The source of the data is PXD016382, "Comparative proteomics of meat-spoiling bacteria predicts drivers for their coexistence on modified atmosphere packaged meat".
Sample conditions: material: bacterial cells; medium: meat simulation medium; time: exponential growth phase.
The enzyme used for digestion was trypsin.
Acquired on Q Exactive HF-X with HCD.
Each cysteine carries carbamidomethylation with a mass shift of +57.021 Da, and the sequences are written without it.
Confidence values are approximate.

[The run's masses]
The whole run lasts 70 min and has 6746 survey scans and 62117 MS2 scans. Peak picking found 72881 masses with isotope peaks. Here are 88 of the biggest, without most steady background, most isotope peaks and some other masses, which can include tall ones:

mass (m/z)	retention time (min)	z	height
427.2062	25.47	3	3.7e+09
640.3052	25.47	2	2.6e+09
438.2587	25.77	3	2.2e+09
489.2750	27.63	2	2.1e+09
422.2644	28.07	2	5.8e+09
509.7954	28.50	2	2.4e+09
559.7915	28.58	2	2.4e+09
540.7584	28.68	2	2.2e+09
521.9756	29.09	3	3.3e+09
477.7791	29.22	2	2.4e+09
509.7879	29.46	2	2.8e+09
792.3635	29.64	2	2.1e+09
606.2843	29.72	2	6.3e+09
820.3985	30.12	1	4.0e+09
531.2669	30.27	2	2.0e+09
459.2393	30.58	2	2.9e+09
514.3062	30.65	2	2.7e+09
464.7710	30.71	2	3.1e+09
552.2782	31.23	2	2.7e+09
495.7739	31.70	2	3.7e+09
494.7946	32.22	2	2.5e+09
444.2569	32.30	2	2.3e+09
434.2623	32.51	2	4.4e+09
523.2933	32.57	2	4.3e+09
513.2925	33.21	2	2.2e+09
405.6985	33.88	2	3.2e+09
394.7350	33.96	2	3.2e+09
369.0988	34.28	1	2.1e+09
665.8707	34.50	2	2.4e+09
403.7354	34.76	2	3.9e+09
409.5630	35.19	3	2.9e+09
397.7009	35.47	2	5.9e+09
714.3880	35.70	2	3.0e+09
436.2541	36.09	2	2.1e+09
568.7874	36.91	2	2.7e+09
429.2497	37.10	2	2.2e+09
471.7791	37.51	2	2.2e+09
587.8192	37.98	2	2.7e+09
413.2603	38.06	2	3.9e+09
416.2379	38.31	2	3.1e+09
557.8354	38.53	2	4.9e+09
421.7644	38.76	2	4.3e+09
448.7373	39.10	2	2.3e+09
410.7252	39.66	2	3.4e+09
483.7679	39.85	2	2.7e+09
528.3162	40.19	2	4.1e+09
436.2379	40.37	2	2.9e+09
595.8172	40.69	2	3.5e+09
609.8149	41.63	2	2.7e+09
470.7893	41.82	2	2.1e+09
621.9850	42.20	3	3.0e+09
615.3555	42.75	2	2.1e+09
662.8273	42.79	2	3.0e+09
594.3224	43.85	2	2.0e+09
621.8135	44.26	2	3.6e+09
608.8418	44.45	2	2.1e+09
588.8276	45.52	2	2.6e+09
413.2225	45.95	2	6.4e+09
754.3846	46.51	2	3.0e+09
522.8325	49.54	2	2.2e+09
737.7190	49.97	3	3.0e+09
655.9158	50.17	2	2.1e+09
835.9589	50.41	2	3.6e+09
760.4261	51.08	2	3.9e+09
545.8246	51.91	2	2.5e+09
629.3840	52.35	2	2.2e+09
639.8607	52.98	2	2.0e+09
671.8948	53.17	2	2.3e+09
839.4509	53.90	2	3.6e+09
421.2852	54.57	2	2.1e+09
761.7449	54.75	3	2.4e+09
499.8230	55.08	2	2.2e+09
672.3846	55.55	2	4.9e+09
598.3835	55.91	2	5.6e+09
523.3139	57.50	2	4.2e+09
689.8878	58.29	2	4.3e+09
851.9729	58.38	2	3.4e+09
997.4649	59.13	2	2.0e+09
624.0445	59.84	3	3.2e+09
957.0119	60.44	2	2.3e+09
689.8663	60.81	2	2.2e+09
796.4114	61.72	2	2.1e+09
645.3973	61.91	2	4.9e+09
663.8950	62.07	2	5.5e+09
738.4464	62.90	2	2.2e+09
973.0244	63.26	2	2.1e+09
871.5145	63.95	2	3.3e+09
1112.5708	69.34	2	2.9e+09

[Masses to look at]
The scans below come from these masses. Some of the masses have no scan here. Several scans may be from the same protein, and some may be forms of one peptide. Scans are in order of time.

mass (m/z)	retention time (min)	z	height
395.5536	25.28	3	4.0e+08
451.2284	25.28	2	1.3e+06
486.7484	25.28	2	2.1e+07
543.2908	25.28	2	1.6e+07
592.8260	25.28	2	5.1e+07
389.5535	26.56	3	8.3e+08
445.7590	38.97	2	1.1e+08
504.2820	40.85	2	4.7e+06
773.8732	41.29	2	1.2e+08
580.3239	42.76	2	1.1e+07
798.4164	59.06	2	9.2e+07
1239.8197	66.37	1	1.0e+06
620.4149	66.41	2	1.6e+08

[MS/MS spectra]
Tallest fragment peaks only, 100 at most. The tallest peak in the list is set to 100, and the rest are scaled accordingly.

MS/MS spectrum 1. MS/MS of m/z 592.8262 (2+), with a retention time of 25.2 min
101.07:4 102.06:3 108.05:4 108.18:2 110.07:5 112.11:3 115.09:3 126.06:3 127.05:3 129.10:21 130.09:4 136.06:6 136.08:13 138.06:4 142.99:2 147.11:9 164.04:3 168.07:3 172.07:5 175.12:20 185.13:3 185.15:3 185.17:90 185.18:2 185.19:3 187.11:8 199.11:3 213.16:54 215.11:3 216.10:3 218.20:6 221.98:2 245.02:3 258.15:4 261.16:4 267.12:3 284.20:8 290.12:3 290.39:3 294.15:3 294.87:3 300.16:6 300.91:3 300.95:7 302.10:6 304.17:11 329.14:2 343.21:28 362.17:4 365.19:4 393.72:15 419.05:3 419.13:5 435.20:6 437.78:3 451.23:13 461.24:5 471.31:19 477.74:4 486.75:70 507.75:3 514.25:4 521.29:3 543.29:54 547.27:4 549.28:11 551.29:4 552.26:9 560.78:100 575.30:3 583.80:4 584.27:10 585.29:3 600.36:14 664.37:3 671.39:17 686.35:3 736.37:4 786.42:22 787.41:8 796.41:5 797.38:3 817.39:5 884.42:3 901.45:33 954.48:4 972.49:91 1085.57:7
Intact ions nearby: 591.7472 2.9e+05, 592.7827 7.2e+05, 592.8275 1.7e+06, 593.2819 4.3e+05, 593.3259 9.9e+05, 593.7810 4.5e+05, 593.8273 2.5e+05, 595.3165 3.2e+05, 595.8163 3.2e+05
ID: VLADDAEKPAR
Chance of being right: 0.99
Fragment matches: 972.49 is y9 | 185.17 is a2 | 486.75 is y9²⁺ | 543.29 is y10²⁺ | 213.16 is b2 | 901.45 is y8 | 343.21 is y3 | 786.42 is y7 | 175.12 is y1 | 471.31 is y4 | 671.39 is y6 | 393.72 is y7²⁺ | 600.36 is y5 | 451.23 is y8²⁺ | 284.20 is b3 | 1085.57 is y10 | 302.10 is int ADD | 300.16 is int LAD | 461.24 is b9-H2O²⁺ | 514.25 is b5 | 954.48 is y9-H2O | 477.74 is y9-H2O²⁺ | 258.15 is int EK | 185.13 is int LA | 884.42 is y8-NH3 | 585.29 is b6 | 102.06 is imm E

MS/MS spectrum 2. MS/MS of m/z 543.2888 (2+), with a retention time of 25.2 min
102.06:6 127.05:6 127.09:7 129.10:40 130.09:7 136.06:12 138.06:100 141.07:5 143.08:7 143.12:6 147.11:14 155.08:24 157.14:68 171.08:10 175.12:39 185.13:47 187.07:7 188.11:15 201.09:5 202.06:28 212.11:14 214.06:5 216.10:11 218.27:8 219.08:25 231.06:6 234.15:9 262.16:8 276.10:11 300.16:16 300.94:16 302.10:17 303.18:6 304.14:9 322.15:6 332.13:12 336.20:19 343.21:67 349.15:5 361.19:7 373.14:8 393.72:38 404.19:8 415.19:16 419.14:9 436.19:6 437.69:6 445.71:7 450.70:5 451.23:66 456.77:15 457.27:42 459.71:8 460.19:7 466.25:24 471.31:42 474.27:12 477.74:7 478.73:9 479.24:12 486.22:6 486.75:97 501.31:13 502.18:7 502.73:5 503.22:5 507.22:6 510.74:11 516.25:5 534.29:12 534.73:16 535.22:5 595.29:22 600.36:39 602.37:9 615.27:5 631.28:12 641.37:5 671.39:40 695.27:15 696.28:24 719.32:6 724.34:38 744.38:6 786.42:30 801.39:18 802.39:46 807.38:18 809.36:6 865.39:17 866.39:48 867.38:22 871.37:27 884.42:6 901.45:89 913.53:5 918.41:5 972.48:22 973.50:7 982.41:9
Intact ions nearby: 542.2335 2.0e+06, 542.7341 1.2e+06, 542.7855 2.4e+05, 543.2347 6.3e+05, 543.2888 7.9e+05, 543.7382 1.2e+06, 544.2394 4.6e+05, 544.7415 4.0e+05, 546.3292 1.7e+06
Against scan 1, the neutral mass is about 99.07 Da lighter. The two peak together, so the shorter may have broken off the longer in the ion source. The peaks in common include scan 1's y5, y6, y7, y7²⁺, y8, y8²⁺, y9 and y9²⁺. Shifted by that mass: that scan's b3 to 185.13 (b2 here), b5 to 415.19 (b4 here).
ID: LADDAEKPAR
Chance of being right: 0.99
Fragment matches: 486.75 is y9²⁺ | 901.45 is y8 | 157.14 is a2 | 343.21 is y3 | 451.23 is y8²⁺ | 185.13 is b2 | 471.31 is y4 | 671.39 is y6 | 600.36 is y5 | 175.12 is y1 | 393.72 is y7²⁺ | 786.42 is y7 | 972.48 is y9 | 336.20 is y6²⁺ | 302.10 is int ADD | 300.16 is b3 | 415.19 is b4 | 534.29 is precursor-H2O²⁺ | 373.14 is int ADDA | 187.07 is int AD | 477.74 is y9-H2O²⁺ | 231.06 is int DD | 102.06 is imm E | 884.42 is y8-NH3 | 615.27 is b6 | 201.09 is int AE

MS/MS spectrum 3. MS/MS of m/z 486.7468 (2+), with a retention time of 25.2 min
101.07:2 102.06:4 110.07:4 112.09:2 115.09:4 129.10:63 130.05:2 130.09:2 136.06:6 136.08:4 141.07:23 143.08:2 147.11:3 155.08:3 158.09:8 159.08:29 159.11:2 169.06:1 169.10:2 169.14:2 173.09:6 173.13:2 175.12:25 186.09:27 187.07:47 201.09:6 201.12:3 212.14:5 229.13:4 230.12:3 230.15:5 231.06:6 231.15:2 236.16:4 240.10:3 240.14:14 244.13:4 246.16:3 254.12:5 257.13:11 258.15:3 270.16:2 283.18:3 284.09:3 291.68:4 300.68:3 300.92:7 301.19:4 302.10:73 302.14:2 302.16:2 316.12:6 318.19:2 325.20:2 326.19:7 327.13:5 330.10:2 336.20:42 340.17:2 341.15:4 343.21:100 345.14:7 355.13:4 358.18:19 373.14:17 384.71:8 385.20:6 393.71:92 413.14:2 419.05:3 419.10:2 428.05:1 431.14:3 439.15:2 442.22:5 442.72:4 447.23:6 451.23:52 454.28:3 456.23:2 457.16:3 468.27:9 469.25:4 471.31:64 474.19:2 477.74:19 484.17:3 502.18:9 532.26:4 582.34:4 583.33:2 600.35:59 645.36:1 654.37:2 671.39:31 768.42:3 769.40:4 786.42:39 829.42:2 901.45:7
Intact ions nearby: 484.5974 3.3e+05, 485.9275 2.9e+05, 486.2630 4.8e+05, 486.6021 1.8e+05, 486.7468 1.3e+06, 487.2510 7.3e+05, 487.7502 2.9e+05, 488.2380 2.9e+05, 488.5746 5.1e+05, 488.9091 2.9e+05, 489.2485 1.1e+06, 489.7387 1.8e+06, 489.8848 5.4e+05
Compared with scan 2, the neutral mass is about 113.08 Da lighter. The two peak together, so the shorter may have broken off the longer in the ion source. Recurring here: scan 2's y4, y5, y6, y6²⁺, y7, y7²⁺, y8 and y8²⁺. Shifted by that mass: that scan's b3 to 187.07 (b2 here), b4 to 302.10 (b3 here), b6 to 502.18 (b5 here).
ID: ADDAEKPAR
Chance of being right: 0.99
Fragment matches: 343.21 is y3 | 393.71 is y7²⁺ | 302.10 is b3 | 471.31 is y4 | 600.35 is y5 | 451.23 is y8²⁺ | 187.07 is b2 | 336.20 is y6²⁺ | 786.42 is y7 | 671.39 is y6 | 159.08 is a2 | 175.12 is y1 | 477.74 is precursor-H2O²⁺ | 373.14 is b4 | 502.18 is b5 | 158.09 is y1-NH3 | 384.71 is y7-H2O²⁺ | 345.14 is a4 | 901.45 is y8 | 326.19 is y3-NH3 | 201.09 is int AE | 231.06 is int DD | 173.09 is int AE-CO | 316.12 is int DAE | 385.20 is y7-NH3²⁺ | 442.22 is y8-H2O²⁺ | 236.16 is y4²⁺ | 291.68 is y5-H2O²⁺ | 102.06 is imm E | 355.13 is b4-H2O | 769.40 is y7-NH3 | 582.34 is y5-H2O | 229.13 is y2-NH3 | 300.68 is y5²⁺ | 454.28 is y4-NH3 | 284.09 is b3-H2O | 246.16 is y2 | 768.42 is y7-H2O | 431.14 is int DDAE | 484.17 is b5-H2O | 583.33 is y5-NH3 | 325.20 is y3-H2O | 112.09 is imm R-NH3 | 474.19 is a5 | 169.10 is int PA | 169.06 is b2-H2O

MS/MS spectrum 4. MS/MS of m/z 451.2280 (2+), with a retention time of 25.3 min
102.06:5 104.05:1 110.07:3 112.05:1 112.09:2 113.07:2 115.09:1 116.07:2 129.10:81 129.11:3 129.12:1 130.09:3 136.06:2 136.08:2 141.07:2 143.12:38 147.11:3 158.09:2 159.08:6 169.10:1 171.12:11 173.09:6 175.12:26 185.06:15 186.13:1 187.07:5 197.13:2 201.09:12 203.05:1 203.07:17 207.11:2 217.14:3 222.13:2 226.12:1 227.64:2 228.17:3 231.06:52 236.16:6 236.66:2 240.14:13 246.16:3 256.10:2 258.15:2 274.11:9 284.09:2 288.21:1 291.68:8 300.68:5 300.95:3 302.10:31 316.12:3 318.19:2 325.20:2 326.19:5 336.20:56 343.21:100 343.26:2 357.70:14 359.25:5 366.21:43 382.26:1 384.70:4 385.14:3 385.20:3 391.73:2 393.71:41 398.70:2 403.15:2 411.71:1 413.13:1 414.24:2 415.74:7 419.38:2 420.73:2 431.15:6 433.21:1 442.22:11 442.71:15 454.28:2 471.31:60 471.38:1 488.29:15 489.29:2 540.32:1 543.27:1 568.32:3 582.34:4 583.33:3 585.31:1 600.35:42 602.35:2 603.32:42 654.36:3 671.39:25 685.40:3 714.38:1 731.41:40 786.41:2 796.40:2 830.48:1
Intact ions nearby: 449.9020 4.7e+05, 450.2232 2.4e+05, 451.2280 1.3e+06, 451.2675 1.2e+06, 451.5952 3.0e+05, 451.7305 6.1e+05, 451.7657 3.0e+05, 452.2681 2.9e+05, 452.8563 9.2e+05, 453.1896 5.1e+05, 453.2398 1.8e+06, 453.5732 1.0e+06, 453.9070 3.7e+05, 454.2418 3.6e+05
Relative to scan 3, this peptide measures about 71.04 Da lighter. The two peak together, so the shorter may have broken off the longer in the ion source. The peaks in common include that scan's y3, y4, y4²⁺, y5, y5²⁺, y6, y6²⁺ and y7²⁺. Shifted by that mass: scan 3's b3 to 231.06 (b2 here), b4 to 302.10 (b3 here), b5 to 431.15 (b4 here).
ID: DDAEKPAR
Chance of being right: 0.99
Fragment matches: 343.21 is y3 | 471.31 is y4 | 336.20 is y6²⁺ | 231.06 is b2 | 600.35 is y5 | 393.71 is y7²⁺ | 302.10 is b3 | 175.12 is y1 | 671.39 is y6 | 203.07 is a2 | 442.71 is precursor-NH3²⁺ | 240.14 is int EK-H2O | 201.09 is int AE | 442.22 is precursor-H2O²⁺ | 274.11 is a3 | 291.68 is y5-H2O²⁺ | 431.15 is b4 | 236.16 is y4²⁺ | 159.08 is int DA-CO | 173.09 is int AE-CO | 326.19 is y3-NH3 | 300.68 is y5²⁺ | 187.07 is int DA | 102.06 is imm E | 384.70 is y7-H2O²⁺ | 385.20 is y7-NH3²⁺ | 316.12 is int DAE | 246.16 is y2 | 583.33 is y5-NH3 | 129.11 is imm R | 158.09 is y1-NH3 | 325.20 is y3-H2O | 227.64 is y4-NH3²⁺ | 284.09 is b3-H2O | 258.15 is int EK | 454.28 is y4-NH3 | 112.09 is imm R-NH3 | 169.10 is int PA | 413.13 is b4-H2O

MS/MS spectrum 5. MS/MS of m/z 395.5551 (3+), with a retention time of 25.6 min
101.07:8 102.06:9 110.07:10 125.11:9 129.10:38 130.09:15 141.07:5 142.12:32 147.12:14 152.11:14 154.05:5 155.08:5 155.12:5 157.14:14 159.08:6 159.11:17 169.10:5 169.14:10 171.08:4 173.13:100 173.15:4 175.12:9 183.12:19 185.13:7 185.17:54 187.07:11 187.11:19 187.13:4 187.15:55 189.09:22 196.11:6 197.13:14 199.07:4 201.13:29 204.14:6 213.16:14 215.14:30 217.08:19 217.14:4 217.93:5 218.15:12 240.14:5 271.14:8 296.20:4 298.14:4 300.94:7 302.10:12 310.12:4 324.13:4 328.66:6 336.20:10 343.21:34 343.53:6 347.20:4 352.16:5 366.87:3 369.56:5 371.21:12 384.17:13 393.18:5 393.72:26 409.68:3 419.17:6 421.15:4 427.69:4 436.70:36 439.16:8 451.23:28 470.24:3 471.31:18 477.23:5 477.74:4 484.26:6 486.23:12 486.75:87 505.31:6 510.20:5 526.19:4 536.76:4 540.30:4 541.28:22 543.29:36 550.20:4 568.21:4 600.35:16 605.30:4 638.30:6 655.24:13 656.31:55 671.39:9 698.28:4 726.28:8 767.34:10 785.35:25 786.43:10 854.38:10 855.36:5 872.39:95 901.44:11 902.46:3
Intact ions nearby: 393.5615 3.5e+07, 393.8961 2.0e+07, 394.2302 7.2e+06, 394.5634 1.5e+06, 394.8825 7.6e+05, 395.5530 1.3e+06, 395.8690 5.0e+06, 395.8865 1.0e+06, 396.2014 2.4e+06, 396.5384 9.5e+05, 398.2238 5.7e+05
The same neutral mass as scan 1, in a different charge state and at about the same time. Recurring here: that scan's y5, y6, y7, y7²⁺, y8, y8²⁺, y9²⁺ and y10²⁺.
ID: VLADDAEKPAR
Chance of being right: 0.90
Fragment matches: 486.75 is y9²⁺ | 185.17 is a2 | 543.29 is y10²⁺ | 343.21 is y3 | 451.23 is y8²⁺ | 393.72 is y7²⁺ | 471.31 is y4 | 600.35 is y5 | 213.16 is b2 | 302.10 is int ADD | 901.44 is y8 | 336.20 is y6²⁺ | 786.43 is y7 | 102.06 is imm E | 671.39 is y6 | 175.12 is y1 | 477.74 is y9-H2O²⁺ | 470.24 is b9²⁺

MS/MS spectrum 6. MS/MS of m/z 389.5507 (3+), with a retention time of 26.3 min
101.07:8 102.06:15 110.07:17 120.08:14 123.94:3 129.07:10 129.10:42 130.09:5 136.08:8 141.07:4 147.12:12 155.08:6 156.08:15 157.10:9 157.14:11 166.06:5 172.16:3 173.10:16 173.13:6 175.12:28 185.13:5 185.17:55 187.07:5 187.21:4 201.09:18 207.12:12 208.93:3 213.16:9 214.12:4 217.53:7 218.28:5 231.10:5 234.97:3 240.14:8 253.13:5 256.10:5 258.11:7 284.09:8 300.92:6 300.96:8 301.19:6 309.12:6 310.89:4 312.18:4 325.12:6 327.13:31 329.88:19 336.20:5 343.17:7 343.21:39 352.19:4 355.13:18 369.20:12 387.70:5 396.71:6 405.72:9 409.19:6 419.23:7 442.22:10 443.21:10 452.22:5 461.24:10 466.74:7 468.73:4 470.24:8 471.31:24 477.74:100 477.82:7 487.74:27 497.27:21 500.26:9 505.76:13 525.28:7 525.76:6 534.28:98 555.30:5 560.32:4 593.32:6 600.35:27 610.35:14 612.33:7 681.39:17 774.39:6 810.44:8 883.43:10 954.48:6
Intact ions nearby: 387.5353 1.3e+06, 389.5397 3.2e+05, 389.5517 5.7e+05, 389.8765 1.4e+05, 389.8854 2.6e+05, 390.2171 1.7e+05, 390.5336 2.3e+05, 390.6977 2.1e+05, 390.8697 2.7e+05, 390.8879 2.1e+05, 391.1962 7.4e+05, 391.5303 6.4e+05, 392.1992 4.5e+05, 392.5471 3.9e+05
ID: VLAD(-h2o)DAEKPAR
Chance of being right: 0.45
Could also be: VLADD(-h2o)AEKPAR (0.45)
Positional isomers that this scan does not fully resolve.
Fragment matches (first sequence): 477.74 is y9²⁺ | 185.17 is a2 | 343.21 is y3 | 175.12 is y1 | 600.35 is y5 | 471.31 is y4 | 355.13 is int AD(-h2o)DA | 102.06 is imm E | 883.43 is y8 | 442.22 is y8²⁺ | 213.16 is b2 | 284.09 is int AD(-h2o)D | 525.28 is y10-H2O²⁺ | 954.48 is y9 | 336.20 is y6²⁺ | 468.73 is y9-H2O²⁺

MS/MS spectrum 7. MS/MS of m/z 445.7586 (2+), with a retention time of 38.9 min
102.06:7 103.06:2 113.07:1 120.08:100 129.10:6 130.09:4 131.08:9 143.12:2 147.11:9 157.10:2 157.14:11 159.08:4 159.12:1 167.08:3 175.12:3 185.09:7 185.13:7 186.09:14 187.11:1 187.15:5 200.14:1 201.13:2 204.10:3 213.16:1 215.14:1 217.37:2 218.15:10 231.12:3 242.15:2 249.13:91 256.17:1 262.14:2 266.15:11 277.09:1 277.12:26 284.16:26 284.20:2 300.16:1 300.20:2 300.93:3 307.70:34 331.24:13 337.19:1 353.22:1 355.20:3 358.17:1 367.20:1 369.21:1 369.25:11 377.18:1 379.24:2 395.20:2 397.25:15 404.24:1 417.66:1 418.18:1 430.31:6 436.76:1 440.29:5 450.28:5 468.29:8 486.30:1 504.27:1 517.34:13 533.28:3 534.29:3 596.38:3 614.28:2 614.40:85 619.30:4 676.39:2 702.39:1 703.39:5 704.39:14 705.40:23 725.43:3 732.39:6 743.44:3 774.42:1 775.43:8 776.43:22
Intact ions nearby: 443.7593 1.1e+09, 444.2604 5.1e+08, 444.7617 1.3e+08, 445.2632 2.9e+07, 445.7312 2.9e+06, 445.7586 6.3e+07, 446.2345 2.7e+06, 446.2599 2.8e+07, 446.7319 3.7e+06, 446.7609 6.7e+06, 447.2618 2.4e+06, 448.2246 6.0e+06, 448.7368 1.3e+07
ID: FEPSVIAK
Chance of being right: 0.99
Fragment matches: 120.08 is imm F | 249.13 is a2 | 614.40 is y6 | 307.70 is y6²⁺ | 284.16 is int PSV | 277.12 is b2 | 397.25 is int PSVI | 331.24 is y3 | 517.34 is y5 | 157.14 is int IA-CO | 266.15 is int PSV-H2O | 218.15 is y2 | 147.11 is y1 | 468.29 is int PSVIA | 102.06 is imm E | 185.13 is int IA | 185.09 is int PS | 430.31 is y4 | 129.10 is y1-H2O | 130.09 is y1-NH3 | 725.43 is y7-H2O | 743.44 is y7 | 167.08 is int PS-H2O | 596.38 is y6-H2O | 201.13 is y2-NH3 | 300.20 is int SVI | 157.10 is int PS-CO | 284.20 is int VIA | 200.14 is y2-H2O | 213.16 is int VI

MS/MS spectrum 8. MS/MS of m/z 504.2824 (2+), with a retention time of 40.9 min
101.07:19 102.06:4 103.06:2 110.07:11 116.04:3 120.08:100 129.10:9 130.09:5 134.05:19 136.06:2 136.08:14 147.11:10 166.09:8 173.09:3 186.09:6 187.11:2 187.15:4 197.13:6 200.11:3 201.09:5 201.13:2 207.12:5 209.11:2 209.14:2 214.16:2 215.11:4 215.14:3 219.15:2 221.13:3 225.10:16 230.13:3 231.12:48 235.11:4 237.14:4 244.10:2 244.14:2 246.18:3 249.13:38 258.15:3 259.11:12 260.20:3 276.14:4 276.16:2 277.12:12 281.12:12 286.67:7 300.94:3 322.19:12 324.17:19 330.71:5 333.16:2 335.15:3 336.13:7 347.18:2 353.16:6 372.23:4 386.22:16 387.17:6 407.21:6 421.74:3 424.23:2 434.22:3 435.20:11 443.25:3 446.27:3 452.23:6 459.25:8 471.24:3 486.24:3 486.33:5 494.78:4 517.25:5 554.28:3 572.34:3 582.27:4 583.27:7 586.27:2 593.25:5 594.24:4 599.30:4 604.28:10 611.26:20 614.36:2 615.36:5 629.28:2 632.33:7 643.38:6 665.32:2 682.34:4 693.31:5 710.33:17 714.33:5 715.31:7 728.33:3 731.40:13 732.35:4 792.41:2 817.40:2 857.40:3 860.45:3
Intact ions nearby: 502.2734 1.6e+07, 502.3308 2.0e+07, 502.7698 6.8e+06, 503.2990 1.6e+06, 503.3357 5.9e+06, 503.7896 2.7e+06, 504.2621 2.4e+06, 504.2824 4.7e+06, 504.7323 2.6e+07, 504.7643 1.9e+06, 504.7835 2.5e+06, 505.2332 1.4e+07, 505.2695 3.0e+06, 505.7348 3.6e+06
ID: HAIHLAQAF
Chance of being right: 0.65
Fragment matches: 120.08 is imm F | 101.07 is imm Q | 386.22 is b7²⁺ | 322.19 is b3 | 110.07 is imm H | 459.25 is b4 | 166.09 is y1 | 286.67 is b5²⁺ | 643.38 is b6 | 572.34 is b5 | 230.13 is b4²⁺ | 421.74 is b8²⁺ | 209.11 is b2 | 347.18 is y3-H2O

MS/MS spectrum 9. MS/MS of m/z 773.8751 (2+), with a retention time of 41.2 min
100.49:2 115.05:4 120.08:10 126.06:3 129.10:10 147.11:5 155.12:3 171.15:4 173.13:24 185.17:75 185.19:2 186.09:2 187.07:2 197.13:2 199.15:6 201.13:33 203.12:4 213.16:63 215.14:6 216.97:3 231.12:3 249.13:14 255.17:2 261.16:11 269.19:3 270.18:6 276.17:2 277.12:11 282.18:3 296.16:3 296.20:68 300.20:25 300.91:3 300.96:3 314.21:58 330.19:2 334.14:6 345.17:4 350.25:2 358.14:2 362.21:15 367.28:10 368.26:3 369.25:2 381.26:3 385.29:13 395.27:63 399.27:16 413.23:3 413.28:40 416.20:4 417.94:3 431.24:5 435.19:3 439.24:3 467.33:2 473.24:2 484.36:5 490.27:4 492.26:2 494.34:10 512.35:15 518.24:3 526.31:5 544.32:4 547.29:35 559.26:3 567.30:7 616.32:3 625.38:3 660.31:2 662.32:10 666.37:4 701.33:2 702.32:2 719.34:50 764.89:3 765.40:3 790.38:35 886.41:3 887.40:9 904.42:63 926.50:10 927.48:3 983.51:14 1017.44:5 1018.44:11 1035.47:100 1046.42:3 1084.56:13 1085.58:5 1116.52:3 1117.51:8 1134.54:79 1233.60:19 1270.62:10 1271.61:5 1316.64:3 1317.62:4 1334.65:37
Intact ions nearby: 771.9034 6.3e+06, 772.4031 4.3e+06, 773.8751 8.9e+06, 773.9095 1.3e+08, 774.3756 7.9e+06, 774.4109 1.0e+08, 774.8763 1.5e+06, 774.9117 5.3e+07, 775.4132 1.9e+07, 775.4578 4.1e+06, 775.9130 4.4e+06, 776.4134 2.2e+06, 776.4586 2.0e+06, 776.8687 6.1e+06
ID: FEGETGPYVQYTR
Chance of being right: 0.90
Fragment matches: 983.51 is y8 | 249.13 is a2 | 1084.56 is y9 | 277.12 is b2 | 120.08 is imm F | 1270.62 is y11 | 567.30 is y4 | 334.14 is b3 | 666.37 is y5 | 439.24 is y3 | 276.17 is y2 | 492.26 is y8²⁺
Further peaks fit a co-eluting peptide: VITVVMNAGDGQTNK [z=2] - 147.11 is y1 | 213.16 is b2 | 261.16 is y2 | 314.21 is b3 | 362.21 is y3 | 413.28 is b4 | 490.27 is y4 | 512.35 is b5 | 547.29 is y5 | 662.32 is y6 | 719.34 is y7 | 790.38 is y8 | 904.42 is y9 | 1035.47 is y10 | 1134.54 is y11 | 1233.60 is y12 | 1334.65 is y13

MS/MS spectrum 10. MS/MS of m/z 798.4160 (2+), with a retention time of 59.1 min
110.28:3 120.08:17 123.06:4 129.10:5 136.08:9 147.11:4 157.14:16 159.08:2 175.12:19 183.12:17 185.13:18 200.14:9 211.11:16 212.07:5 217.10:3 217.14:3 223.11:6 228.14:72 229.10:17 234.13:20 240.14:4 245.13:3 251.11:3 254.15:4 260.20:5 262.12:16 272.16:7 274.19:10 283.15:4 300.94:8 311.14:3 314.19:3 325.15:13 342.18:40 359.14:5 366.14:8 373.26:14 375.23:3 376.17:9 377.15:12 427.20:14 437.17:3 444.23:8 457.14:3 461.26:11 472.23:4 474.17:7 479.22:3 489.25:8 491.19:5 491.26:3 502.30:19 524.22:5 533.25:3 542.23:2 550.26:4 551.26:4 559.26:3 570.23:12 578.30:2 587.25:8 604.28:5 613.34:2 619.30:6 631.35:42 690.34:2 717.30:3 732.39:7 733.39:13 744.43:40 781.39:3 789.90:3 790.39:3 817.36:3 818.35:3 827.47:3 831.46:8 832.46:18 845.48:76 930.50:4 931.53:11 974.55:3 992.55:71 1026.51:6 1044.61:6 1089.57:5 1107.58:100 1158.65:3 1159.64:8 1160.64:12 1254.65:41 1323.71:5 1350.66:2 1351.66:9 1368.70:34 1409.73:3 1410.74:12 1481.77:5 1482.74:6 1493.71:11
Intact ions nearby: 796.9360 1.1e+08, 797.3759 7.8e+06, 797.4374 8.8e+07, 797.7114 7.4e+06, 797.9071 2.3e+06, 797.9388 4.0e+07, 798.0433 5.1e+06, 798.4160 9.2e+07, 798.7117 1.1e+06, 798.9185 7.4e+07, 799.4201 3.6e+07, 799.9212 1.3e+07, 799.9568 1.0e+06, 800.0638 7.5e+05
ID: LNNFDFTIEEVVR
Chance of being right: 0.99
Fragment matches: 1107.58 is y9 | 845.48 is y7 | 228.14 is b2 | 992.55 is y8 | 631.35 is y5 | 1254.65 is y10 | 744.43 is y6 | 342.18 is b3 | 1368.70 is y11 | 234.13 is int NF-CO | 175.12 is y1 | 502.30 is y4 | 229.10 is int NN | 120.08 is imm F | 262.12 is int NF | 211.11 is b2-NH3 | 373.26 is y3 | 325.15 is b3-NH3 | 377.15 is int NFD | 461.26 is a4 | 274.19 is y2 | 376.17 is int NNF | 200.14 is a2 | 1351.66 is y11-NH3 | 489.25 is b4 | 587.25 is b5-NH3 | 1482.74 is y12 | 524.22 is int NFDF | 1089.57 is y9-H2O | 491.19 is int NNFD | 604.28 is b5 | 472.23 is b4-NH3 | 827.47 is y7-H2O | 314.19 is a3 | 789.90 is precursor-NH3²⁺ | 613.34 is y5-H2O
Further peaks fit a co-eluting peptide: IASYDLVVLEDDLK [z=2] - 147.11 is y1 | 185.13 is b2 | 260.20 is y2 | 272.16 is b3 | 375.23 is y3 | 550.26 is b5 | 619.30 is y5 | 732.39 is y6 | 831.46 is y7 | 1158.65 is y10

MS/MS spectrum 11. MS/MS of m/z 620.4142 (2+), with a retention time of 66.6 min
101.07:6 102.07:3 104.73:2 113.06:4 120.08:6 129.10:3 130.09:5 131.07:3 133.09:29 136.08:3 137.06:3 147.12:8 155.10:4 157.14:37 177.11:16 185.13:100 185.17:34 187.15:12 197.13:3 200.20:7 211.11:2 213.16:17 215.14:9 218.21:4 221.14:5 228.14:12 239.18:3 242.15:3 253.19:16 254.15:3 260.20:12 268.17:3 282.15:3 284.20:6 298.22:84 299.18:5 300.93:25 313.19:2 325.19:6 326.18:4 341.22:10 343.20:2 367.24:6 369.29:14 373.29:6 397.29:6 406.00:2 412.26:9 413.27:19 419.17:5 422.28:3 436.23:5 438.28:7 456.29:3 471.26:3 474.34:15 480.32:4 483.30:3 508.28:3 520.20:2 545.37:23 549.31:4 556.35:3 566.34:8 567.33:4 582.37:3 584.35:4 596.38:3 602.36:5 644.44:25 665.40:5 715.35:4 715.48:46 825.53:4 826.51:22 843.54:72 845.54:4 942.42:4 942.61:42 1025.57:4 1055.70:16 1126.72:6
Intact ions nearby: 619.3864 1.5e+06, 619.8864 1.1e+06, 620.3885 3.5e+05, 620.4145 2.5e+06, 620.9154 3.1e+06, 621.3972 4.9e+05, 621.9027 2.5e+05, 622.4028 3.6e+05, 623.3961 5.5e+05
ID: LALVQAVATILK
Chance of being right: 0.99
Fragment matches: 185.13 is b2 | 298.22 is b3 | 843.54 is y8 | 715.48 is y7 | 942.61 is y9 | 157.14 is a2 | 185.17 is int LV-CO | 644.44 is y6 | 545.37 is y5 | 826.51 is y8-NH3 | 413.27 is y8-H2O²⁺ | 213.16 is int LV | 1055.70 is y10 | 474.34 is y4 | 369.29 is a4 | 260.20 is y2 | 228.14 is int VQ | 187.15 is int TI-CO | 341.22 is int LVQ | 412.26 is int ALVQ | 215.14 is int TI | 147.12 is y1 | 373.29 is y3 | 397.29 is b4 | 101.07 is imm Q | 284.20 is int ALV | 130.09 is y1-NH3 | 825.53 is y8-H2O | 197.13 is int TI-H2O | 129.10 is y1-H2O | 242.15 is int AVA | 422.28 is y8²⁺ | 343.20 is int AVAT

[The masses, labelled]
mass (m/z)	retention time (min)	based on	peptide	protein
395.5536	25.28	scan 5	VLADDAEKPAR	argS
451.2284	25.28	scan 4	DDAEKPAR	argS
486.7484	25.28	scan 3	ADDAEKPAR	argS
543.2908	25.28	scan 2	LADDAEKPAR	argS
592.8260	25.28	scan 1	VLADDAEKPAR	argS
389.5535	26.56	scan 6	VLAD(-h2o)DAEKPAR (site uncertain)	argS
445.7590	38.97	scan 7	FEPSVIAK	argS
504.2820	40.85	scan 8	HAIHLAQAF (uncertain)	argS, if the peptide is right
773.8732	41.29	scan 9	FEGETGPYVQYTR	argS
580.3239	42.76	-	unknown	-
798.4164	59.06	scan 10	LNNFDFTIEEVVR	argS
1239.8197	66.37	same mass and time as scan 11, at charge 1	LALVQAVATILK	argS
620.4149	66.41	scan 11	LALVQAVATILK	argS

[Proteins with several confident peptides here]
- Scans 1, 2, 3, 4, 5, 6, 7, 9, 10 and 11: 8 peptides of Arginine--tRNA ligase (argS, A0AAW8RDA5). These scans cover residues 429-454, 502-509 and 527-549 of its 563 residues. Scan 8 may belong here too.